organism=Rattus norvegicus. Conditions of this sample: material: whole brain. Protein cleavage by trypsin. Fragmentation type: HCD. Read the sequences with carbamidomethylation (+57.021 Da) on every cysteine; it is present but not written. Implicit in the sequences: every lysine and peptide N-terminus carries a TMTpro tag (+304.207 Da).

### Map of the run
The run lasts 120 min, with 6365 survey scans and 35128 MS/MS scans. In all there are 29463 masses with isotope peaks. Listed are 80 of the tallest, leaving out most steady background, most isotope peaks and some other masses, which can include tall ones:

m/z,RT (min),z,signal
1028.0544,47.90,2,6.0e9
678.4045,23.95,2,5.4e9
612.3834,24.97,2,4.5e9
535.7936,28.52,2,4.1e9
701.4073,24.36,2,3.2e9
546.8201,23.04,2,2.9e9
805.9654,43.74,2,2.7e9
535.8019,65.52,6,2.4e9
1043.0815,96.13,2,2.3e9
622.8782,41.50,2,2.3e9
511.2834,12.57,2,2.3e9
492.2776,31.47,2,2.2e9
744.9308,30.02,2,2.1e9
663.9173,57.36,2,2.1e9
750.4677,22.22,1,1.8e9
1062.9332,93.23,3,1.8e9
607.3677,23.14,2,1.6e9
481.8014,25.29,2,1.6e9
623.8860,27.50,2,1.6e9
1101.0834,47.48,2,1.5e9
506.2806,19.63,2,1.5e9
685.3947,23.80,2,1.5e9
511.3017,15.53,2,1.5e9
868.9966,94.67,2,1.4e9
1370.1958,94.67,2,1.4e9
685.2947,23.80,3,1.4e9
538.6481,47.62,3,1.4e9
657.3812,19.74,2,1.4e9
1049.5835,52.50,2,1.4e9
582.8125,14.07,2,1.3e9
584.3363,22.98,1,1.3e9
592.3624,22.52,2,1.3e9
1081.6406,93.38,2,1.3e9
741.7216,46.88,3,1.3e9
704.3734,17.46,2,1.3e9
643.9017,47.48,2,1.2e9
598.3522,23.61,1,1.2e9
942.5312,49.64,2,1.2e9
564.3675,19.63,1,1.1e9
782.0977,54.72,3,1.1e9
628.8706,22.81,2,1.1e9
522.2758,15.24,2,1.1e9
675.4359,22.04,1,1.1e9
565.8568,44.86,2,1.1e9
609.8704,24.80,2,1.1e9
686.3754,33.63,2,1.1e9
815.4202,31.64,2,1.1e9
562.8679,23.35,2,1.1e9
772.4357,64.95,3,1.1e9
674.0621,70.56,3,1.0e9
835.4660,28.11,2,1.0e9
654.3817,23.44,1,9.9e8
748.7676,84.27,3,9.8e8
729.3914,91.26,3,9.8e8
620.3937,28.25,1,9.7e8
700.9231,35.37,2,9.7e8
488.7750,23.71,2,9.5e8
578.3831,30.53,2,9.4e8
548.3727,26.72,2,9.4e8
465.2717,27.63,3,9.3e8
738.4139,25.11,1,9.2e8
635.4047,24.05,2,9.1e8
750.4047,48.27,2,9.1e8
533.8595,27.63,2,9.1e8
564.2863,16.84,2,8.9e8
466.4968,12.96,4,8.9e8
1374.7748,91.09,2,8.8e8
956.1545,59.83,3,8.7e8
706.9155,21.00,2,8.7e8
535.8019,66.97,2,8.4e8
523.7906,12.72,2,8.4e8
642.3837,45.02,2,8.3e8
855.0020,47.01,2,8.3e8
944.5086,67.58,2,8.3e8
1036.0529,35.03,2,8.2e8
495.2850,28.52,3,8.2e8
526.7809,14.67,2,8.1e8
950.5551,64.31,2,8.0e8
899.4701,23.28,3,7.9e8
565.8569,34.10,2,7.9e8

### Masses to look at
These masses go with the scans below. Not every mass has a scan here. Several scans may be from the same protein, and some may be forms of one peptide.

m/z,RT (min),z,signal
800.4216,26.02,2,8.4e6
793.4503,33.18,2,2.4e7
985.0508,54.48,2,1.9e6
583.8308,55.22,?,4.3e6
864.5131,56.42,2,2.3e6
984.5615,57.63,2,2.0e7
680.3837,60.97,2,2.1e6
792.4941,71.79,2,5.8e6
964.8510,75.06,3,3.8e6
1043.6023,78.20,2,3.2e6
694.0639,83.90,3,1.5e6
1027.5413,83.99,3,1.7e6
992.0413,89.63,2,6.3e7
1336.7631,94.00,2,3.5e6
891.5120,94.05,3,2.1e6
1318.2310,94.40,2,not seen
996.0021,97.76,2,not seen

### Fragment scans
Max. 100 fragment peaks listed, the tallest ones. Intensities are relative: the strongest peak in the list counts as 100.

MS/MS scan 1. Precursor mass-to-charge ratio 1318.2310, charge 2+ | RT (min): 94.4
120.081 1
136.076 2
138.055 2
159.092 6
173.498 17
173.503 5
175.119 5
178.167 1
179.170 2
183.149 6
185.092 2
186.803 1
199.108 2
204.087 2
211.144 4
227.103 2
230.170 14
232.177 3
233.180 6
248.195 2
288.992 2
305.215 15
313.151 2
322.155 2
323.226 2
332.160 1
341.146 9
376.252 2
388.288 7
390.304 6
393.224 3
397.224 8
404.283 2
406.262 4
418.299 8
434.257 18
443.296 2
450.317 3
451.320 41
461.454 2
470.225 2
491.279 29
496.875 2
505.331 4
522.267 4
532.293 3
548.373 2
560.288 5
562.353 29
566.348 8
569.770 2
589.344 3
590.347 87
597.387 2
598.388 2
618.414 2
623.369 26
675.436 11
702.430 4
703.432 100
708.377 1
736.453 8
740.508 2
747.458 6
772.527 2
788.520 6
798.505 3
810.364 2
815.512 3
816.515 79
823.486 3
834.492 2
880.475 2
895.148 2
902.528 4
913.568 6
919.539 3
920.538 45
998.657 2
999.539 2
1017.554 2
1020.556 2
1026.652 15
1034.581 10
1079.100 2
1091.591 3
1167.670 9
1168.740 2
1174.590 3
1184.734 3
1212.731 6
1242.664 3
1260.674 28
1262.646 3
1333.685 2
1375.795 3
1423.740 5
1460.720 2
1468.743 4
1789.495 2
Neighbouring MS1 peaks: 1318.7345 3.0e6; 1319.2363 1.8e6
Peak assignments:
mz,ion
451.320,y1 +K
566.348,y2 +D
623.369,y3 +G
736.453,y4 +L
823.486,y5 +S
920.538,y6 +P
1034.581,y7 +N
1260.674,y9 +PE
1423.740,y10 +Y
434.257,b1 +E
491.279,b2 +G
590.347,b3 +V
703.432,b4 +I
816.515,b5 +L
913.568,b6 +P
1026.652,b7 +I
1212.731,b8 +W
1375.795,b9 +Y
902.528,y6-H2O
1017.554,y7-NH3
1242.664,y9-H2O
798.505,b5-H2O
406.262,a1
562.353,a3
675.436,a4
788.520,a5
998.657,a7
1184.734,a8
183.149,internal LP-CO
185.092,internal PS
199.108,internal PE-CO
211.144,internal LP
227.103,internal PE
341.146,internal PEN
397.224,internal PIW
470.225,internal PSLGD
560.288,internal PIWY
136.076,immonium Y
159.092,immonium W
305.215,intact tag
Candidate: EGVILPIWYPENPSLGDK
Certainty: 99%

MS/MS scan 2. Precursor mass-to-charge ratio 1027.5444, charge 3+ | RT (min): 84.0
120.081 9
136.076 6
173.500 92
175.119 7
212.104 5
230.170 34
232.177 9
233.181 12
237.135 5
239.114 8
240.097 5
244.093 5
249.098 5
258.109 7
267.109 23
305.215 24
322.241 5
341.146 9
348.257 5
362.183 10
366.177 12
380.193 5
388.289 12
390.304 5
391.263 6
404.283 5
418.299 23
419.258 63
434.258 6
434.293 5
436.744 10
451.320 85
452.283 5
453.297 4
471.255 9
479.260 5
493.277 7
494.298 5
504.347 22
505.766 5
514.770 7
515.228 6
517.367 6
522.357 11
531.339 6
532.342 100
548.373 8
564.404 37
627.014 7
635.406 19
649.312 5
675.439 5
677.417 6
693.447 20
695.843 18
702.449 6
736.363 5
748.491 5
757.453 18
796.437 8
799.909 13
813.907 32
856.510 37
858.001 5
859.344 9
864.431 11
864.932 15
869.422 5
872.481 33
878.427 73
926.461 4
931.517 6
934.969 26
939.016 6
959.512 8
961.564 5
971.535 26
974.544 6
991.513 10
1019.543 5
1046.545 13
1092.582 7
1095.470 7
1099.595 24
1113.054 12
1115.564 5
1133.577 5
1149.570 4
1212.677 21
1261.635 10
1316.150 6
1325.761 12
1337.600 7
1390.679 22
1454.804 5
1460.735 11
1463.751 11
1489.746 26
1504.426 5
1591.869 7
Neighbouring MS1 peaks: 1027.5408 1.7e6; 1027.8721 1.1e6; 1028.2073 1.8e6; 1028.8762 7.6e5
Peak assignments:
mz,ion
451.320,y1 +K
564.404,y2 +L
693.447,y3 +E
856.510,y4 +Y
971.535,y5 +D
1099.595,y6 +Q
1212.677,y7 +L
1325.761,y8 +L
1454.804,y9 +E
1591.869,y10 +H
796.437,y10++
419.258,b1 +N
532.342,b2 +L
757.453,b4 +PQ
872.481,b5 +D
959.512,b6 +S
1046.545,b7 +S
1133.577,b8 +S
1261.635,b9 +Q
1390.679,b10 +E
1489.746,b11 +V
813.907,b12++ +H
878.427,b13++ +E
934.969,b14++ +L
991.513,b15++ +L
1113.054,b17++ +QD
434.293,y1-NH3
675.439,y3-H2O
1115.564,b8-H2O
869.422,b13-H2O++
926.461,b14-NH3++
391.263,a1
504.347,a2
931.517,a6
237.135,internal VH
239.114,internal HE-CO
240.097,internal QE-H2O
244.093,internal QD
249.098,internal HE-H2O
258.109,internal QE
267.109,internal HE
341.146,internal PQD
362.183,internal HEL-H2O
366.177,internal EVH
380.193,internal HEL
479.260,internal VHEL
493.277,internal HELL
136.076,immonium Y
305.215,intact tag
Candidate: NLPQDSSSQEVHELLQDYELK
Certainty: 99%

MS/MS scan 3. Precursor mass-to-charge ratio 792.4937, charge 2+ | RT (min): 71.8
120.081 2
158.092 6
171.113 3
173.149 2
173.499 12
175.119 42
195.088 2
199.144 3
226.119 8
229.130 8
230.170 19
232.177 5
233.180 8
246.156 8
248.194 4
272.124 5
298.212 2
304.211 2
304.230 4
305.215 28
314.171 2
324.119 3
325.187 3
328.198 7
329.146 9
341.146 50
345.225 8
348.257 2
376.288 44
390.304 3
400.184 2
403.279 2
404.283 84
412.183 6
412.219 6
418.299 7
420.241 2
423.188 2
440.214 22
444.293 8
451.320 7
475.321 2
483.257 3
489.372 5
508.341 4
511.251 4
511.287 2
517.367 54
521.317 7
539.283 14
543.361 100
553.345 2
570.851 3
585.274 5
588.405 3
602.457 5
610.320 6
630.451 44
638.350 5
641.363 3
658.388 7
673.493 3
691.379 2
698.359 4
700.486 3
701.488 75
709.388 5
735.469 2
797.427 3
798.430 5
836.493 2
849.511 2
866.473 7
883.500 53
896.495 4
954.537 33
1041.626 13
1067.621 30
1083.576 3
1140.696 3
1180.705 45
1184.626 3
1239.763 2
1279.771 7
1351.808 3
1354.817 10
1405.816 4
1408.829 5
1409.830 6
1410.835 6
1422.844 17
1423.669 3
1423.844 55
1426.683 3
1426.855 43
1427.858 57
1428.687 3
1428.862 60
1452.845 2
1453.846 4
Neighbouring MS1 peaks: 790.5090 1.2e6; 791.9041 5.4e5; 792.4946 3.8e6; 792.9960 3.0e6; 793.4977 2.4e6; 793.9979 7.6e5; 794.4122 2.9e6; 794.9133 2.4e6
Peak assignments:
mz,ion
175.119,y1 +R
246.156,y2 +A
345.225,y3 +V
444.293,y4 +V
543.361,y5 +V
658.388,y6 +D
883.500,y8 +PQ
954.537,y9 +A
1067.621,y10 +L
1180.705,y11 +L
404.283,b1 +V
517.367,b2 +L
630.451,b3 +L
701.488,b4 +A
1041.626,b7 +PQD
1140.696,b8 +V
1239.763,b9 +V
158.092,y1-NH3
229.130,y2-NH3
328.198,y3-NH3
641.363,y6-NH3
866.473,y8-NH3
376.288,a1
489.372,a2
602.457,a3
673.493,a4
171.113,internal VA
199.144,internal VV
226.119,internal PQ
298.212,internal LLA
314.171,internal DVV
341.146,internal PQD
412.183,internal APQD
440.214,internal PQDV
539.283,internal PQDVV
638.350,internal PQDVVV
305.215,intact tag
Candidate: VLLAPQDVVVAR
Certainty: 99%

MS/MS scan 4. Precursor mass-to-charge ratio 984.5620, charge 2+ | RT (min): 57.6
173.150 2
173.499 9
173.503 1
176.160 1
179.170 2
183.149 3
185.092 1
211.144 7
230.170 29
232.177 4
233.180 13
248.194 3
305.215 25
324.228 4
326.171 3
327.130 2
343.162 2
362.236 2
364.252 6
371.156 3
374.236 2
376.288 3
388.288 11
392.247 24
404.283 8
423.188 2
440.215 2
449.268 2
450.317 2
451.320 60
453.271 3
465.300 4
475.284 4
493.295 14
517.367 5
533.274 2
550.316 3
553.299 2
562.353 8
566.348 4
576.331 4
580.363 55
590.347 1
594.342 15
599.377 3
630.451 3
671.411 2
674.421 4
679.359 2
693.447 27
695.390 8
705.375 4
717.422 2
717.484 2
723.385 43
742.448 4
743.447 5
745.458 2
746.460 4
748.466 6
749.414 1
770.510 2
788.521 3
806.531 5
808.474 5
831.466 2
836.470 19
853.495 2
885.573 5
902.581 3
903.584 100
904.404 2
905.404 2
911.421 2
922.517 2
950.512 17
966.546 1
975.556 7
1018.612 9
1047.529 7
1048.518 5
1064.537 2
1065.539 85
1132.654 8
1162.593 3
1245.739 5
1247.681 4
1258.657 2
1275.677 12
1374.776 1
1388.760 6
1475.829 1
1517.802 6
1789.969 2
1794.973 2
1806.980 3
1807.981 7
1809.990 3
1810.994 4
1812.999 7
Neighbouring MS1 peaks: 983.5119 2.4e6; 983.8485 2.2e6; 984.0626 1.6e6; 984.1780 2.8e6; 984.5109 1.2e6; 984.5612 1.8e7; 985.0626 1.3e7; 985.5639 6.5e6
Peak assignments:
mz,ion
451.320,y1 +K
580.363,y2 +E
693.447,y3 +I
806.531,y4 +L
903.584,y5 +P
1018.612,y6 +D
1132.654,y7 +N
1245.739,y8 +L
1374.776,y9 +E
1475.829,y10 +T
392.247,b1 +S
493.295,b2 +T
594.342,b3 +T
723.385,b4 +E
836.470,b5 +L
950.512,b6 +N
1065.539,b7 +D
1162.593,b8 +P
1275.677,b9 +L
1388.760,b10 +I
1517.802,b11 +E
562.353,y2-H2O
788.521,y4-H2O
885.573,y5-H2O
475.284,b2-H2O
576.331,b3-H2O
705.375,b4-H2O
1047.529,b7-H2O
1048.518,b7-NH3
1258.657,b9-NH3
364.252,a1
465.300,a2
566.348,a3
695.390,a4
808.474,a5
922.517,a6
1247.681,a9
975.556,precursor-H2O++
183.149,internal PL-CO
211.144,internal PL
324.228,internal PLI
326.171,internal DPL
327.130,internal NDP
343.162,internal LND
440.215,internal LNDP
453.271,internal PLIE
305.215,intact tag
Candidate: STTELNDPLIEK
Certainty: 99%

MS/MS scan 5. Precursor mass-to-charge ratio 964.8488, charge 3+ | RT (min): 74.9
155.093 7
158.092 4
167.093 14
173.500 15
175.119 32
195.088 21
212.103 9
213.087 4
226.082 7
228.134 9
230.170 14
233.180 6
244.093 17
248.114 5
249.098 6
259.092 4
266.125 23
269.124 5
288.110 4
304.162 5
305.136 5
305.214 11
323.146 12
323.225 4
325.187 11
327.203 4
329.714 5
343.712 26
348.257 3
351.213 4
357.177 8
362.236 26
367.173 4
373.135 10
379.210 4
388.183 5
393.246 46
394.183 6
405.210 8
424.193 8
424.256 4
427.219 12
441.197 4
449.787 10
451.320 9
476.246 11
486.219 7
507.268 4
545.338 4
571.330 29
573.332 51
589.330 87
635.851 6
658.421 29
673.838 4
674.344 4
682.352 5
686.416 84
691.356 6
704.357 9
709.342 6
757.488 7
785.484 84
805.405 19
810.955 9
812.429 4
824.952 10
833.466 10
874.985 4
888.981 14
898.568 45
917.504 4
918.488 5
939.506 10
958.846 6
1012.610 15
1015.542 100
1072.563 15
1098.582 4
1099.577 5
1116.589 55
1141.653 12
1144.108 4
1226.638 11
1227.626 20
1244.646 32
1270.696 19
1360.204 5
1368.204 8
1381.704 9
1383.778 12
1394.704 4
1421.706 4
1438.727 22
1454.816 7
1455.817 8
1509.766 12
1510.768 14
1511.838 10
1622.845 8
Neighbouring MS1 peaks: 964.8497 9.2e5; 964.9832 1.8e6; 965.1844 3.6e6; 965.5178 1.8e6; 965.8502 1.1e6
Peak assignments:
mz,ion
175.119,y1 +R
304.162,y2 +E
405.210,y3 +T
476.246,y4 +A
589.330,y5 +I
704.357,y6 +D
805.405,y7 +T
918.488,y8 +I
1015.542,y9 +P
1116.589,y10 +T
1244.646,y11 +Q
1381.704,y12 +H
691.356,y12++
1438.727,y13 +G
1509.766,y14 +A
1622.845,y15 +L
362.236,b1 +G
573.332,b3 +PN
686.416,b4 +I
785.484,b5 +V
898.568,b6 +L
1012.610,b7 +N
1141.653,b8 +E
1270.696,b9 +E
1383.778,b10 +L
1454.816,b11 +A
1511.838,b12 +G
824.952,b13++ +H
888.981,b14++ +Q
939.506,b15++ +T
158.092,y1-NH3
388.183,y3-NH3
1098.582,y10-H2O
1226.638,y11-H2O
1227.626,y11-NH3
682.352,y12-H2O++
1421.706,y13-NH3
1144.108,b19-NH3++
545.338,a3
658.421,a4
757.488,a5
958.846,precursor-H2O+++
167.093,internal GH-CO
195.088,internal GH
212.103,internal PN
226.082,internal NE-H2O
228.134,internal NI
244.093,internal NE
259.092,internal EE
266.125,internal HQ
323.146,internal GHQ
325.187,internal PNI
327.203,internal NIV
357.177,internal LNE
367.173,internal HQT
373.135,internal NEE
379.210,internal LAGH
394.183,internal AGHQ
424.193,internal GHQT
424.256,internal PNIV
427.219,internal PITD
486.219,internal LNEE
305.214,intact tag
1099.577,y10-H2O isotope
1455.817,b11 isotope
1510.768,y14 isotope
Candidate: GPNIVLNEELAGHQTPITDIATER
Certainty: 99%

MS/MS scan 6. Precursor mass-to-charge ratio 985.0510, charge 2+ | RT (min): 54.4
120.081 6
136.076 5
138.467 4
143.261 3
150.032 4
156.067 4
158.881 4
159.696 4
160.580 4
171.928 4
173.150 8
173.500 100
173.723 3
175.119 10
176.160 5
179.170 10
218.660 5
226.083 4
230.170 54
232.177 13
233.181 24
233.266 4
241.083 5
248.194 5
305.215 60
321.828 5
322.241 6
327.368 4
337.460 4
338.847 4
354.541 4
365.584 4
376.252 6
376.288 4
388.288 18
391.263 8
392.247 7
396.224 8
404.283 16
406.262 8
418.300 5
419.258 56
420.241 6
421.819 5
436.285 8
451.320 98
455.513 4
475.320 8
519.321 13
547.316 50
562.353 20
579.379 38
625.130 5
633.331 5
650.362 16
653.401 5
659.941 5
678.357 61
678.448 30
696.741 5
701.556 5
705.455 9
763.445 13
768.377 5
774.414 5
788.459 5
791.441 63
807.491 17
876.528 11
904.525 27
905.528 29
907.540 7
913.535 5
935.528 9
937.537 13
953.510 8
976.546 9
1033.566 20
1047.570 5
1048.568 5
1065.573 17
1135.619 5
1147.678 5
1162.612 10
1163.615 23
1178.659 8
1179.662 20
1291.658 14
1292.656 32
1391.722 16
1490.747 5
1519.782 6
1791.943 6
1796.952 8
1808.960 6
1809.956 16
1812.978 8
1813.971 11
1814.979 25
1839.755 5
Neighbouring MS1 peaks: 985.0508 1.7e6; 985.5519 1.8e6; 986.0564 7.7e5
Peak assignments:
mz,ion
451.320,y1 +K
579.379,y2 +Q
678.448,y3 +V
807.491,y4 +E
1065.573,y6 +EE
1178.659,y7 +I
419.258,b1 +N
547.316,b2 +Q
678.357,b3 +M
791.441,b4 +L
904.525,b5 +I
1033.566,b6 +E
1162.612,b7 +E
1291.658,b8 +E
562.353,y2-NH3
1047.570,y6-H2O
774.414,b4-NH3
391.263,a1
519.321,a2
650.362,a3
763.445,a4
876.528,a5
976.546,precursor-NH3++
305.215,intact tag
905.528,b5 isotope
1048.568,y6-H2O isotope
Candidate: NQMLIEEEVQK
Certainty: 99%

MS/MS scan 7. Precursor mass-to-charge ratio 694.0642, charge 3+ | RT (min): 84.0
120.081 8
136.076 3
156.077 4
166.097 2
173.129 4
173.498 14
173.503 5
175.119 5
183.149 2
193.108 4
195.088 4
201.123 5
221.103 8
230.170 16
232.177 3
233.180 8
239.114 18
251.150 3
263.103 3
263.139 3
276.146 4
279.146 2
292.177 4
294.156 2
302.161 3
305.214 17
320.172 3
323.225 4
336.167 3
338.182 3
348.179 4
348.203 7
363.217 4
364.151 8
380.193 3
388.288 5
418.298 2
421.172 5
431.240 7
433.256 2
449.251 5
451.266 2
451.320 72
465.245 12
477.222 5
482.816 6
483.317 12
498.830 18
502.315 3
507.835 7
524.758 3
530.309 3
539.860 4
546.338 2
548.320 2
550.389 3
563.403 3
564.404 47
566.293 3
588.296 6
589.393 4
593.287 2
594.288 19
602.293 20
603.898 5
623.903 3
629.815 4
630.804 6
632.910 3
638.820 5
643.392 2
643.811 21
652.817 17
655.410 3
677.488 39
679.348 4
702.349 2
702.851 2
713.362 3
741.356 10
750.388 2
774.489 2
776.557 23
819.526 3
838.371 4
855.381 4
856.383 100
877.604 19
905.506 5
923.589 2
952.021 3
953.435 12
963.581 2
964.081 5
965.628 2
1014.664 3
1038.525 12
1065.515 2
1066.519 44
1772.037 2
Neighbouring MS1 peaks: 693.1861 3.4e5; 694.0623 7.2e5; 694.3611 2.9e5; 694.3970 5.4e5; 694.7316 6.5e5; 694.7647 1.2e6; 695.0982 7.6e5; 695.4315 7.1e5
Peak assignments:
mz,ion
451.320,y1 +K
564.404,y2 +L
677.488,y3 +L
776.557,y4 +V
877.604,y5 +T
1014.664,y6 +H
507.835,y6++
465.245,b1 +C
594.288,b2 +E
741.356,b3 +F
856.383,b4 +D
953.435,b5 +P
1066.519,b6 +L
602.293,b7++ +H
652.817,b8++ +T
702.349,b9++ +V
498.830,y6-H2O++
603.898,y8-H2O++
838.371,b4-H2O
593.287,b7-H2O++
643.811,b8-H2O++
566.293,a2
713.362,a3
1038.525,a6
173.129,internal TV-CO
201.123,internal TV
221.103,internal HT-H2O
239.114,internal HT
251.150,internal LH
263.103,internal FD
320.172,internal HTV-H2O
338.182,internal HTV
348.203,internal PLH
449.251,internal PLHT
451.266,internal LHTV
548.320,internal PLHTV
120.081,immonium F
305.214,intact tag
702.851,b9++ isotope
Candidate: CEFDPLHTVLLK
Certainty: 99%

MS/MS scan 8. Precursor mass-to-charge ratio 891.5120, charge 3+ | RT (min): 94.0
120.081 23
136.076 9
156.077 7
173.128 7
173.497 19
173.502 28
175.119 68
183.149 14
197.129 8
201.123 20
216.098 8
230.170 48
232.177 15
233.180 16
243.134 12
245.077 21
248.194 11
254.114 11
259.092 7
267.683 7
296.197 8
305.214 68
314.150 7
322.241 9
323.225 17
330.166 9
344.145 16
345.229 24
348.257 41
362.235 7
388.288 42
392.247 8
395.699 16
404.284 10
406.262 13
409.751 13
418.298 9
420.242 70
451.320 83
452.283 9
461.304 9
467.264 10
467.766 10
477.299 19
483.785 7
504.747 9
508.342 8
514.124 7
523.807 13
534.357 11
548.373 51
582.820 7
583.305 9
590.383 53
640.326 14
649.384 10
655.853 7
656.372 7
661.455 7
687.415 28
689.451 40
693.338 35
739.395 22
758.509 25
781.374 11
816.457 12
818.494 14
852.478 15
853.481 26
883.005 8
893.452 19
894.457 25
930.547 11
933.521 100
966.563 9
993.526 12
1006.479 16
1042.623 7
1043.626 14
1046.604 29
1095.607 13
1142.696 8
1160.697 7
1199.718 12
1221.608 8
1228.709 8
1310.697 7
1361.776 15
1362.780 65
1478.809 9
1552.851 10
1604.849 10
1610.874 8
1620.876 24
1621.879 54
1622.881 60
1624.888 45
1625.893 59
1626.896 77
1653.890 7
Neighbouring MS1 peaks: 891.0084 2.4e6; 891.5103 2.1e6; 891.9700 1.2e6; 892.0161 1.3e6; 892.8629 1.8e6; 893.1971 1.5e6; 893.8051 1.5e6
Peak assignments:
mz,ion
451.320,y1 +K
548.373,y2 +P
661.455,y3 +L
758.509,y4 +P
781.374,b4
894.457,b5 +L
993.526,b6 +V
1221.608,b8 +NN
305.214,intact tag
Candidate: MEDTLVNNVPLPSSLPLPK
Certainty: 90%
Likely interfering peptide: DYGVLLESAGIALR, charge 2, m/z 891.01; its peaks: y1 175.119, b2 583.305, b3 640.326, y7 687.415, b4 739.395, y8 816.457, b5 852.478, y10 1042.623, y13 1361.776

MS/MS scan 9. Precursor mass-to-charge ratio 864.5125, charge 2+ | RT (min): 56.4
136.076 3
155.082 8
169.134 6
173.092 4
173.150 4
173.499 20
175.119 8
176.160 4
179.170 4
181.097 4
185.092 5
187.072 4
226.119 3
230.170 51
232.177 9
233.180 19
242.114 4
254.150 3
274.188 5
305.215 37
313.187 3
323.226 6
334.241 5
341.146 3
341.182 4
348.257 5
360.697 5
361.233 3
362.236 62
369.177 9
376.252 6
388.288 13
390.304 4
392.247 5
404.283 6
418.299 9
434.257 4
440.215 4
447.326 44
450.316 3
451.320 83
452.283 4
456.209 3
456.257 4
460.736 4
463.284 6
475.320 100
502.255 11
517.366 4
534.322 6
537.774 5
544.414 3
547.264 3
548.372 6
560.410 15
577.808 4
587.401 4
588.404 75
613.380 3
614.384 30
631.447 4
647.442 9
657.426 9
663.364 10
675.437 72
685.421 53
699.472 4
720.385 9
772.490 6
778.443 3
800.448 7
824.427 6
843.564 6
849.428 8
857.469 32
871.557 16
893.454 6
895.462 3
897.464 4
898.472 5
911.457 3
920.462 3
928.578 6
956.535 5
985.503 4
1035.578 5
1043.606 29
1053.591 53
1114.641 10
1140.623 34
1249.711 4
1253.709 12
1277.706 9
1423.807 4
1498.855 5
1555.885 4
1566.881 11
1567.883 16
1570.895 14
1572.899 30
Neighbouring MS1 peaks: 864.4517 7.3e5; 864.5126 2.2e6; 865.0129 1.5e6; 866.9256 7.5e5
Peak assignments:
mz,ion
451.320,y1 +K
614.384,y2 +Y
685.421,y3 +A
800.448,y4 +D
857.469,y5 +G
956.535,y6 +V
1053.591,y7 +P
1140.623,y8 +S
1253.709,y9 +I
362.236,b1 +G
475.320,b2 +I
588.404,b3 +I
675.437,b4 +S
772.490,b5 +P
871.557,b6 +V
928.578,b7 +G
1043.606,b8 +D
1114.641,b9 +A
1277.706,b10 +Y
1035.578,y7-H2O
657.426,b4-H2O
334.241,a1
447.326,a2
560.410,a3
647.442,a4
843.564,a6
1249.711,a10
185.092,internal SP
187.072,internal DA
254.150,internal PVG
341.182,internal SPVG
369.177,internal PVGD
440.215,internal PVGDA
136.076,immonium Y
305.215,intact tag
Candidate: GIISPVGDAYK
Certainty: 99%

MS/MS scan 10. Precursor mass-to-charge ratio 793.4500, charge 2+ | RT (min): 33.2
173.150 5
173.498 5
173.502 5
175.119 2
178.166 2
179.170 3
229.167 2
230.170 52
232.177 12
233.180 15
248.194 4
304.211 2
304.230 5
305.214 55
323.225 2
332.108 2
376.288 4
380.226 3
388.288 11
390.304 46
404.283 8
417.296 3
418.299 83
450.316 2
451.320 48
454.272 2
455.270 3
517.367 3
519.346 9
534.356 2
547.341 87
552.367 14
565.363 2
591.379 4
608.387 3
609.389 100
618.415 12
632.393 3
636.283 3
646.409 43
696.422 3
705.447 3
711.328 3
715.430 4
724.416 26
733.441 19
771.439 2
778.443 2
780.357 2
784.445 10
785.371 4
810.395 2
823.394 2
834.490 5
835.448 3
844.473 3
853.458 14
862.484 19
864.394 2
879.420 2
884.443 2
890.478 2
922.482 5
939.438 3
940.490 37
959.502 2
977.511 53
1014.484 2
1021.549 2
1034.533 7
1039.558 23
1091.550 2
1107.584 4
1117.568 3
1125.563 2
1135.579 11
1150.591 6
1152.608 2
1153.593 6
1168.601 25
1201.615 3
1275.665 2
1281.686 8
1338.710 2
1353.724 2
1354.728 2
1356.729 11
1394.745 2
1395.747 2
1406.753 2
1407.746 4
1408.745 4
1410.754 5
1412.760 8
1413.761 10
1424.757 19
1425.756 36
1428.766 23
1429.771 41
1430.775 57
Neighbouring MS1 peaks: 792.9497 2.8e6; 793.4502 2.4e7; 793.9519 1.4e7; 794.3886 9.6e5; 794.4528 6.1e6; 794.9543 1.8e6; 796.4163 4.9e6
Peak assignments:
mz,ion
451.320,y1 +K
552.367,y2 +T
609.389,y3 +G
724.416,y4 +D
853.458,y5 +E
940.490,y6 +S
1039.558,y7 +V
1168.601,y8 +E
418.299,b1 +I
547.341,b2 +E
646.409,b3 +V
733.441,b4 +S
862.484,b5 +E
977.511,b6 +D
1034.533,b7 +G
1135.579,b8 +T
534.356,y2-H2O
591.379,y3-H2O
835.448,y5-H2O
922.482,y6-H2O
1021.549,y7-H2O
1150.591,y8-H2O
715.430,b4-H2O
844.473,b5-H2O
959.502,b6-H2O
1117.568,b8-H2O
390.304,a1
519.346,a2
618.415,a3
705.447,a4
834.490,a5
1107.584,a8
784.445,precursor-H2O++
332.108,internal SED
305.214,intact tag
Candidate: IEVSEDGTK
Certainty: 99%

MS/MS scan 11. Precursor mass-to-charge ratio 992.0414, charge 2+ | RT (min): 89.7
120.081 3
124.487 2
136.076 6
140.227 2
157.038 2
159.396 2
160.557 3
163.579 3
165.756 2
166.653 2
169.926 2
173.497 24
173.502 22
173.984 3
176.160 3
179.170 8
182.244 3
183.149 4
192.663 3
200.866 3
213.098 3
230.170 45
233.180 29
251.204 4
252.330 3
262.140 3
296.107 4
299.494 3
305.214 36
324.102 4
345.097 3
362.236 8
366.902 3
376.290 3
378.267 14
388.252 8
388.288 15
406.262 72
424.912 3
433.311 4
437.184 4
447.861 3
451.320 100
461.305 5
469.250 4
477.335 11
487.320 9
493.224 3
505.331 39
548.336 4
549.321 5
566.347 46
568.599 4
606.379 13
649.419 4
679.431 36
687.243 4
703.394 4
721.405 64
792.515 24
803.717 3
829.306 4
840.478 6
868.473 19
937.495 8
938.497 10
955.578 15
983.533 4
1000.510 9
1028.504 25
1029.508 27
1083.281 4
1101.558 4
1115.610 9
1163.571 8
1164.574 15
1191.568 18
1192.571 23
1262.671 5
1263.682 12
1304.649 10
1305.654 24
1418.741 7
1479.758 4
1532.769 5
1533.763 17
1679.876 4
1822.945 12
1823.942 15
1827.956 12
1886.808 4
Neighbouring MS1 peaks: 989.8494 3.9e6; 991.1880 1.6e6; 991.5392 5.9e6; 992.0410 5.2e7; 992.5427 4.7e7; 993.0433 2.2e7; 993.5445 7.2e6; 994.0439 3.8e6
Peak assignments:
mz,ion
451.320,y1 +K
566.347,y2 +D
679.431,y3 +L
792.515,y4 +L
955.578,y5 +Y
1115.610,y6 +C
1262.671,y7 +F
406.262,b1 +T
505.331,b2 +V
606.379,b3 +T
721.405,b4 +D
868.473,b5 +F
1028.504,b6 +C
1191.568,b7 +Y
1304.649,b8 +L
1532.769,b10 +LD
433.311,y1-H2O
548.336,y2-H2O
549.321,y2-NH3
487.320,b2-H2O
703.394,b4-H2O
378.267,a1
477.335,a2
840.478,a5
1000.510,a6
1163.571,a7
983.533,precursor-NH3++
296.107,internal CY-CO
324.102,internal CY
437.184,internal CYL
120.081,immonium F
136.076,immonium Y
305.214,intact tag
1029.508,b6 isotope
1192.571,b7 isotope
Candidate: TVTDFCYLLDK
Certainty: 99%

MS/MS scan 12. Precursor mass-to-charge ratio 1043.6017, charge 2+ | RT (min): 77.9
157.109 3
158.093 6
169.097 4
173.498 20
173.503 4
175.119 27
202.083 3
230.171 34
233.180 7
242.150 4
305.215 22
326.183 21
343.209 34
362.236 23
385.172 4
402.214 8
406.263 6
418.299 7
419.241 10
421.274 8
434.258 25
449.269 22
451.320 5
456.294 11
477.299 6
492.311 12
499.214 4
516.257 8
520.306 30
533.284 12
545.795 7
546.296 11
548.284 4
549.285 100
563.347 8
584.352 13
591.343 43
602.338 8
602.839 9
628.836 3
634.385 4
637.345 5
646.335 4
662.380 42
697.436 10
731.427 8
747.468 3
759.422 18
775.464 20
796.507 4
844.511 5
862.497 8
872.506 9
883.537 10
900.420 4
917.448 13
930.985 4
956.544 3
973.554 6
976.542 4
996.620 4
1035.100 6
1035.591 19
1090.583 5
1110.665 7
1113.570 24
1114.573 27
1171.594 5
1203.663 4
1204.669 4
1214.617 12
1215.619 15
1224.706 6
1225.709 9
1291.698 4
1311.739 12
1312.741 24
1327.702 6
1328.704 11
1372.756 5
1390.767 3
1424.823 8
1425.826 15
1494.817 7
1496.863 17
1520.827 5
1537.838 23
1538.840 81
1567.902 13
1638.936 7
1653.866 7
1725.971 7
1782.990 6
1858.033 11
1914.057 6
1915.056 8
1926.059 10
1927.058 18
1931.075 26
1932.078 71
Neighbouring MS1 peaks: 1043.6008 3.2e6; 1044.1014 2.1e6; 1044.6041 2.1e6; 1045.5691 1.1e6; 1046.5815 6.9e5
Peak assignments:
mz,ion
175.119,y1 +R
343.209,y3 +PA
456.294,y4 +L
584.352,y5 +Q
697.436,y6 +L
796.507,y7 +V
883.537,y8 +S
996.620,y9 +L
1110.665,y10 +N
1224.706,y11 +N
1311.739,y12 +S
1424.823,y13 +L
362.236,b1 +G
449.269,b2 +S
520.306,b3 +A
591.343,b4 +A
662.380,b5 +A
775.464,b6 +L
862.497,b7 +S
976.542,b8 +N
1090.583,b9 +N
1203.663,b10 +L
157.109,y1-H2O
158.093,y1-NH3
326.183,y3-NH3
1725.971,b15-H2O
421.274,a2
492.311,a3
563.347,a4
634.385,a5
747.468,a6
305.215,intact tag
1204.669,b10 isotope
Candidate: GSAAALSNNLSVLQLPAR
Certainty: 99%

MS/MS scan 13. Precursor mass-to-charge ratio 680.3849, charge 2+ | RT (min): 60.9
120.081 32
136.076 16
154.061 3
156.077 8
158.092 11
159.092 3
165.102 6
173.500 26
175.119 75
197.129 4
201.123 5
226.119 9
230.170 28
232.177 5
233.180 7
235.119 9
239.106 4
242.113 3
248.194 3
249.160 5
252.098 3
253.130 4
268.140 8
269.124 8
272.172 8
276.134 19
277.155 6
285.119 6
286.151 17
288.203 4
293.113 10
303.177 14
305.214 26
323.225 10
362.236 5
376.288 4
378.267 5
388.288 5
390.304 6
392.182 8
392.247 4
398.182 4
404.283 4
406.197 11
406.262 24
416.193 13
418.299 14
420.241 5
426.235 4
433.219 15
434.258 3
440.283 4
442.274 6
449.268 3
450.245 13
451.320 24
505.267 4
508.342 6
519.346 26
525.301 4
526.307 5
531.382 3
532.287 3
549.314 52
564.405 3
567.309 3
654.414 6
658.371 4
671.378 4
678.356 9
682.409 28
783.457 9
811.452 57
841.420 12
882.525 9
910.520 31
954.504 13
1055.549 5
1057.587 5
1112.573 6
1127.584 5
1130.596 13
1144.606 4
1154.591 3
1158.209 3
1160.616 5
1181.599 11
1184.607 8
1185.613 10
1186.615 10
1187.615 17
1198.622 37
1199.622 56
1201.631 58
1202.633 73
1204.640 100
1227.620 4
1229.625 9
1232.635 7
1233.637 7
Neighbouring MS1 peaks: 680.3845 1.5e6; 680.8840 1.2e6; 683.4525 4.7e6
Peak assignments:
mz,ion
175.119,y1 +R
303.177,y2 +Q
450.245,y3 +F
549.314,y4 +V
678.356,y5 +E
841.420,y6 +Y
954.504,y7 +L
406.262,b1 +T
519.346,b2 +L
682.409,b3 +Y
811.452,b4 +E
910.520,b5 +V
1057.587,b6 +F
158.092,y1-NH3
286.151,y2-NH3
433.219,y3-NH3
532.287,y4-NH3
378.267,a1
654.414,a3
783.457,a4
882.525,a5
671.378,precursor-H2O++
392.182,internal YEV
406.197,internal LYE
505.267,internal LYEV
120.081,immonium F
136.076,immonium Y
305.214,intact tag
Candidate: TLYEVFQR
Certainty: 99%

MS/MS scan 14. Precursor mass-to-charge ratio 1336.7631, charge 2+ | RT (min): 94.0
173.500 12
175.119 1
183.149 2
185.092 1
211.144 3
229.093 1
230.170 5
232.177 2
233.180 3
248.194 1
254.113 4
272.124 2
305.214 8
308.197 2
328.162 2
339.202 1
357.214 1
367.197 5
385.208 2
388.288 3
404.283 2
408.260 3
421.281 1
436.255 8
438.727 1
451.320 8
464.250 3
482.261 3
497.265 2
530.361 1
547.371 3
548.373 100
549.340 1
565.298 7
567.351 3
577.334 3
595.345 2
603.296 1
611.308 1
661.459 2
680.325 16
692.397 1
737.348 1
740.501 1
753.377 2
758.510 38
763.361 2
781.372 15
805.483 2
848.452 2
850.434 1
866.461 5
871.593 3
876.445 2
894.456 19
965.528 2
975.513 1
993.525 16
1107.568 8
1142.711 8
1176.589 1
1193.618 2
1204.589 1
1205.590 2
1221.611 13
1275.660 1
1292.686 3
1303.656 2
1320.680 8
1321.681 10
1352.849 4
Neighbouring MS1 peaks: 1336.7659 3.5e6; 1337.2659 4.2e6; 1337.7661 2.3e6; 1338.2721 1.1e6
Same neutral mass as scan 8, at another charge and at about the same time. The peaks in common include that scan's b4, b5, b6, b8, y1, y2, y3 and y4.
Peak assignments:
mz,ion
451.320,y1 +K
548.373,y2 +P
661.459,y3 +L
758.510,y4 +P
871.593,y5 +L
1142.711,y8 +PSS
1352.849,y10 +PL
436.255,b1 +M
565.298,b2 +E
680.325,b3 +D
781.372,b4 +T
894.456,b5 +L
993.525,b6 +V
1107.568,b7 +N
1221.611,b8 +N
1320.680,b9 +V
530.361,y2-H2O
740.501,y4-H2O
763.361,b4-H2O
876.445,b5-H2O
975.513,b6-H2O
1204.589,b8-NH3
1303.656,b9-NH3
408.260,a1
753.377,a4
866.461,a5
965.528,a6
1193.618,a8
1292.686,a9
183.149,internal PL-CO
185.092,internal PS
211.144,internal PL
229.093,internal NN
254.113,internal PSS-H2O
272.124,internal PSS
308.197,internal PLP
328.162,internal VNN
385.208,internal LPSS
421.281,internal LPLP
482.261,internal PLPSS
595.345,internal PLPSSL
305.214,intact tag
1205.590,b8-NH3 isotope
1321.681,b9 isotope
Candidate: MEDTLVNNVPLPSSLPLPK
Certainty: 99%

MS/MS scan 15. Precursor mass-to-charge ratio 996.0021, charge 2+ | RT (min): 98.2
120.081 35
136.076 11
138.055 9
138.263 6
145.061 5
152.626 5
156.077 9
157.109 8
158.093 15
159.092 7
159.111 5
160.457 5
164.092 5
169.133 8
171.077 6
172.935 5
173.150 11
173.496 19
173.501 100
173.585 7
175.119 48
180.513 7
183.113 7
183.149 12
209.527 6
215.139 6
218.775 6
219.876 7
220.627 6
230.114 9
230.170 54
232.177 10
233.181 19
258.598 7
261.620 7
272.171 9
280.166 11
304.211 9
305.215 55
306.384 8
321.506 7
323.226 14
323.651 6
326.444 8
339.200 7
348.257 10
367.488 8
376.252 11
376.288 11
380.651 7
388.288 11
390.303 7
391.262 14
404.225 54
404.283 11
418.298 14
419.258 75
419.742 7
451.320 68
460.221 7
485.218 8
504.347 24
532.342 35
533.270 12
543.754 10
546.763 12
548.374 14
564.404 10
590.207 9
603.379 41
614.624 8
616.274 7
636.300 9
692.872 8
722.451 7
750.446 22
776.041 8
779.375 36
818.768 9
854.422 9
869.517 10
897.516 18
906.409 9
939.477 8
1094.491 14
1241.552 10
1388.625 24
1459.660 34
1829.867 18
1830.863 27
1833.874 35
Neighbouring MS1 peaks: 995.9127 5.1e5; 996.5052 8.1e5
Peak assignments:
mz,ion
175.119,y1 +R
404.225,y4 +GTA
533.270,y5 +E
906.409,y8 +NCV
1094.491,y10 +ST
1241.552,y11 +F
1388.625,y12 +F
1459.660,y13 +A
419.258,b1 +N
532.342,b2 +I
603.379,b3 +A
750.446,b4 +F
897.516,b5 +F
157.109,y1-H2O
158.093,y1-NH3
391.262,a1
504.347,a2
722.451,a4
869.517,a5
230.114,internal GTA
120.081,immonium F
305.215,intact tag
Candidate: NIAFFSTNCVEGTAR
Certainty: 99%

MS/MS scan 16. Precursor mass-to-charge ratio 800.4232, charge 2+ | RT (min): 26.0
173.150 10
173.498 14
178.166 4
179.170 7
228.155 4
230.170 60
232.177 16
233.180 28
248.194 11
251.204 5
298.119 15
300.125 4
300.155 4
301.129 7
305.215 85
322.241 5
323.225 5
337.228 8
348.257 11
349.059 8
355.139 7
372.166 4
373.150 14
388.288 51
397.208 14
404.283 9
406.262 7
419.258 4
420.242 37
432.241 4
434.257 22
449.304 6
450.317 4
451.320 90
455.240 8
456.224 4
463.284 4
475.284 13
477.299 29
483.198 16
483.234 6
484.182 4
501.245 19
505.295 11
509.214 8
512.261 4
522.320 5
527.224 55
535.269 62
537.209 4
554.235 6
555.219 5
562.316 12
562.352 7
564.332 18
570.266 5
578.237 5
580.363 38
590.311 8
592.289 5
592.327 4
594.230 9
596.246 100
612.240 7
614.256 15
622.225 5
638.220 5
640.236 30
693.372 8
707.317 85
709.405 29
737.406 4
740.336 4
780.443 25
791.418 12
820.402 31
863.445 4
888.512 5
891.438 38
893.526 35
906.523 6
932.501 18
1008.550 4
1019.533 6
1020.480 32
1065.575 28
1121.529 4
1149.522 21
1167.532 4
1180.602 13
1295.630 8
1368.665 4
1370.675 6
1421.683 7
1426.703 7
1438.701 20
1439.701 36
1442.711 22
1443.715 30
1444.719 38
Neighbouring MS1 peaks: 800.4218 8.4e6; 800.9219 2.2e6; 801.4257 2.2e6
Peak assignments:
mz,ion
451.320,y1 +K
580.363,y2 +E
709.405,y3 +E
780.443,y4 +A
893.526,y5 +L
1008.550,y6 +D
1065.575,y7 +G
1180.602,y8 +D
420.242,b1 +D
535.269,b2 +D
592.289,b3 +G
707.317,b4 +D
820.402,b5 +L
891.438,b6 +A
1020.480,b7 +E
1149.522,b8 +E
562.352,y2-H2O
863.445,a6
1121.529,a8
791.418,precursor-H2O++
300.155,internal DLA
305.215,intact tag
Candidate: DDGDLAEEK
Certainty: 99%

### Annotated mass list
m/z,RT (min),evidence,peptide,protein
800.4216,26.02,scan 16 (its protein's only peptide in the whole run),DDGDLAEEK,Zfyve16 (rests on one peptide)
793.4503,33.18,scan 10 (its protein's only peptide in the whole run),IEVSEDGTK,Serpine2 (rests on one peptide)
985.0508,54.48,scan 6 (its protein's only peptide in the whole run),NQMLIEEEVQK,Uchl5 (rests on one peptide)
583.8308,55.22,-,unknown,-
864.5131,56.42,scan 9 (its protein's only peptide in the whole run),GIISPVGDAYK,Nmnat1 (rests on one peptide)
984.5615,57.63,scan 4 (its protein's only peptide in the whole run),STTELNDPLIEK,Lmo7 (rests on one peptide)
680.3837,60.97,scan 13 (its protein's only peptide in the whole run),TLYEVFQR,Acsl5 (rests on one peptide)
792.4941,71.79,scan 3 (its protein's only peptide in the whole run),VLLAPQDVVVAR,Ptk7 (rests on one peptide)
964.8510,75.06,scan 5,GPNIVLNEELAGHQTPITDIATER,Wdr54
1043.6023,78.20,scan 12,GSAAALSNNLSVLQLPAR,Wdr54
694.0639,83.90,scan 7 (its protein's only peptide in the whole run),CEFDPLHTVLLK,Cobll1 (rests on one peptide)
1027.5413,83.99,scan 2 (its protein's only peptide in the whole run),NLPQDSSSQEVHELLQDYELK,Raver2 (rests on one peptide)
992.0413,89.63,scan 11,TVTDFCYLLDK,Scai
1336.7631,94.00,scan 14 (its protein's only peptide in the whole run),MEDTLVNNVPLPSSLPLPK,Prrc2c (rests on one peptide)
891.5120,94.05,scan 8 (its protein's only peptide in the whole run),MEDTLVNNVPLPSSLPLPK,Prrc2c (rests on one peptide)
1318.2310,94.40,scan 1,EGVILPIWYPENPSLGDK,Slc8a3
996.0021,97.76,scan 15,NIAFFSTNCVEGTAR,Atp1a1

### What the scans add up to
- Scans 5 and 12: 2 peptides of WD repeat domain 54 (Wdr54, D3ZX63). These scans cover residues 12-29 and 151-174 of its 334 residues.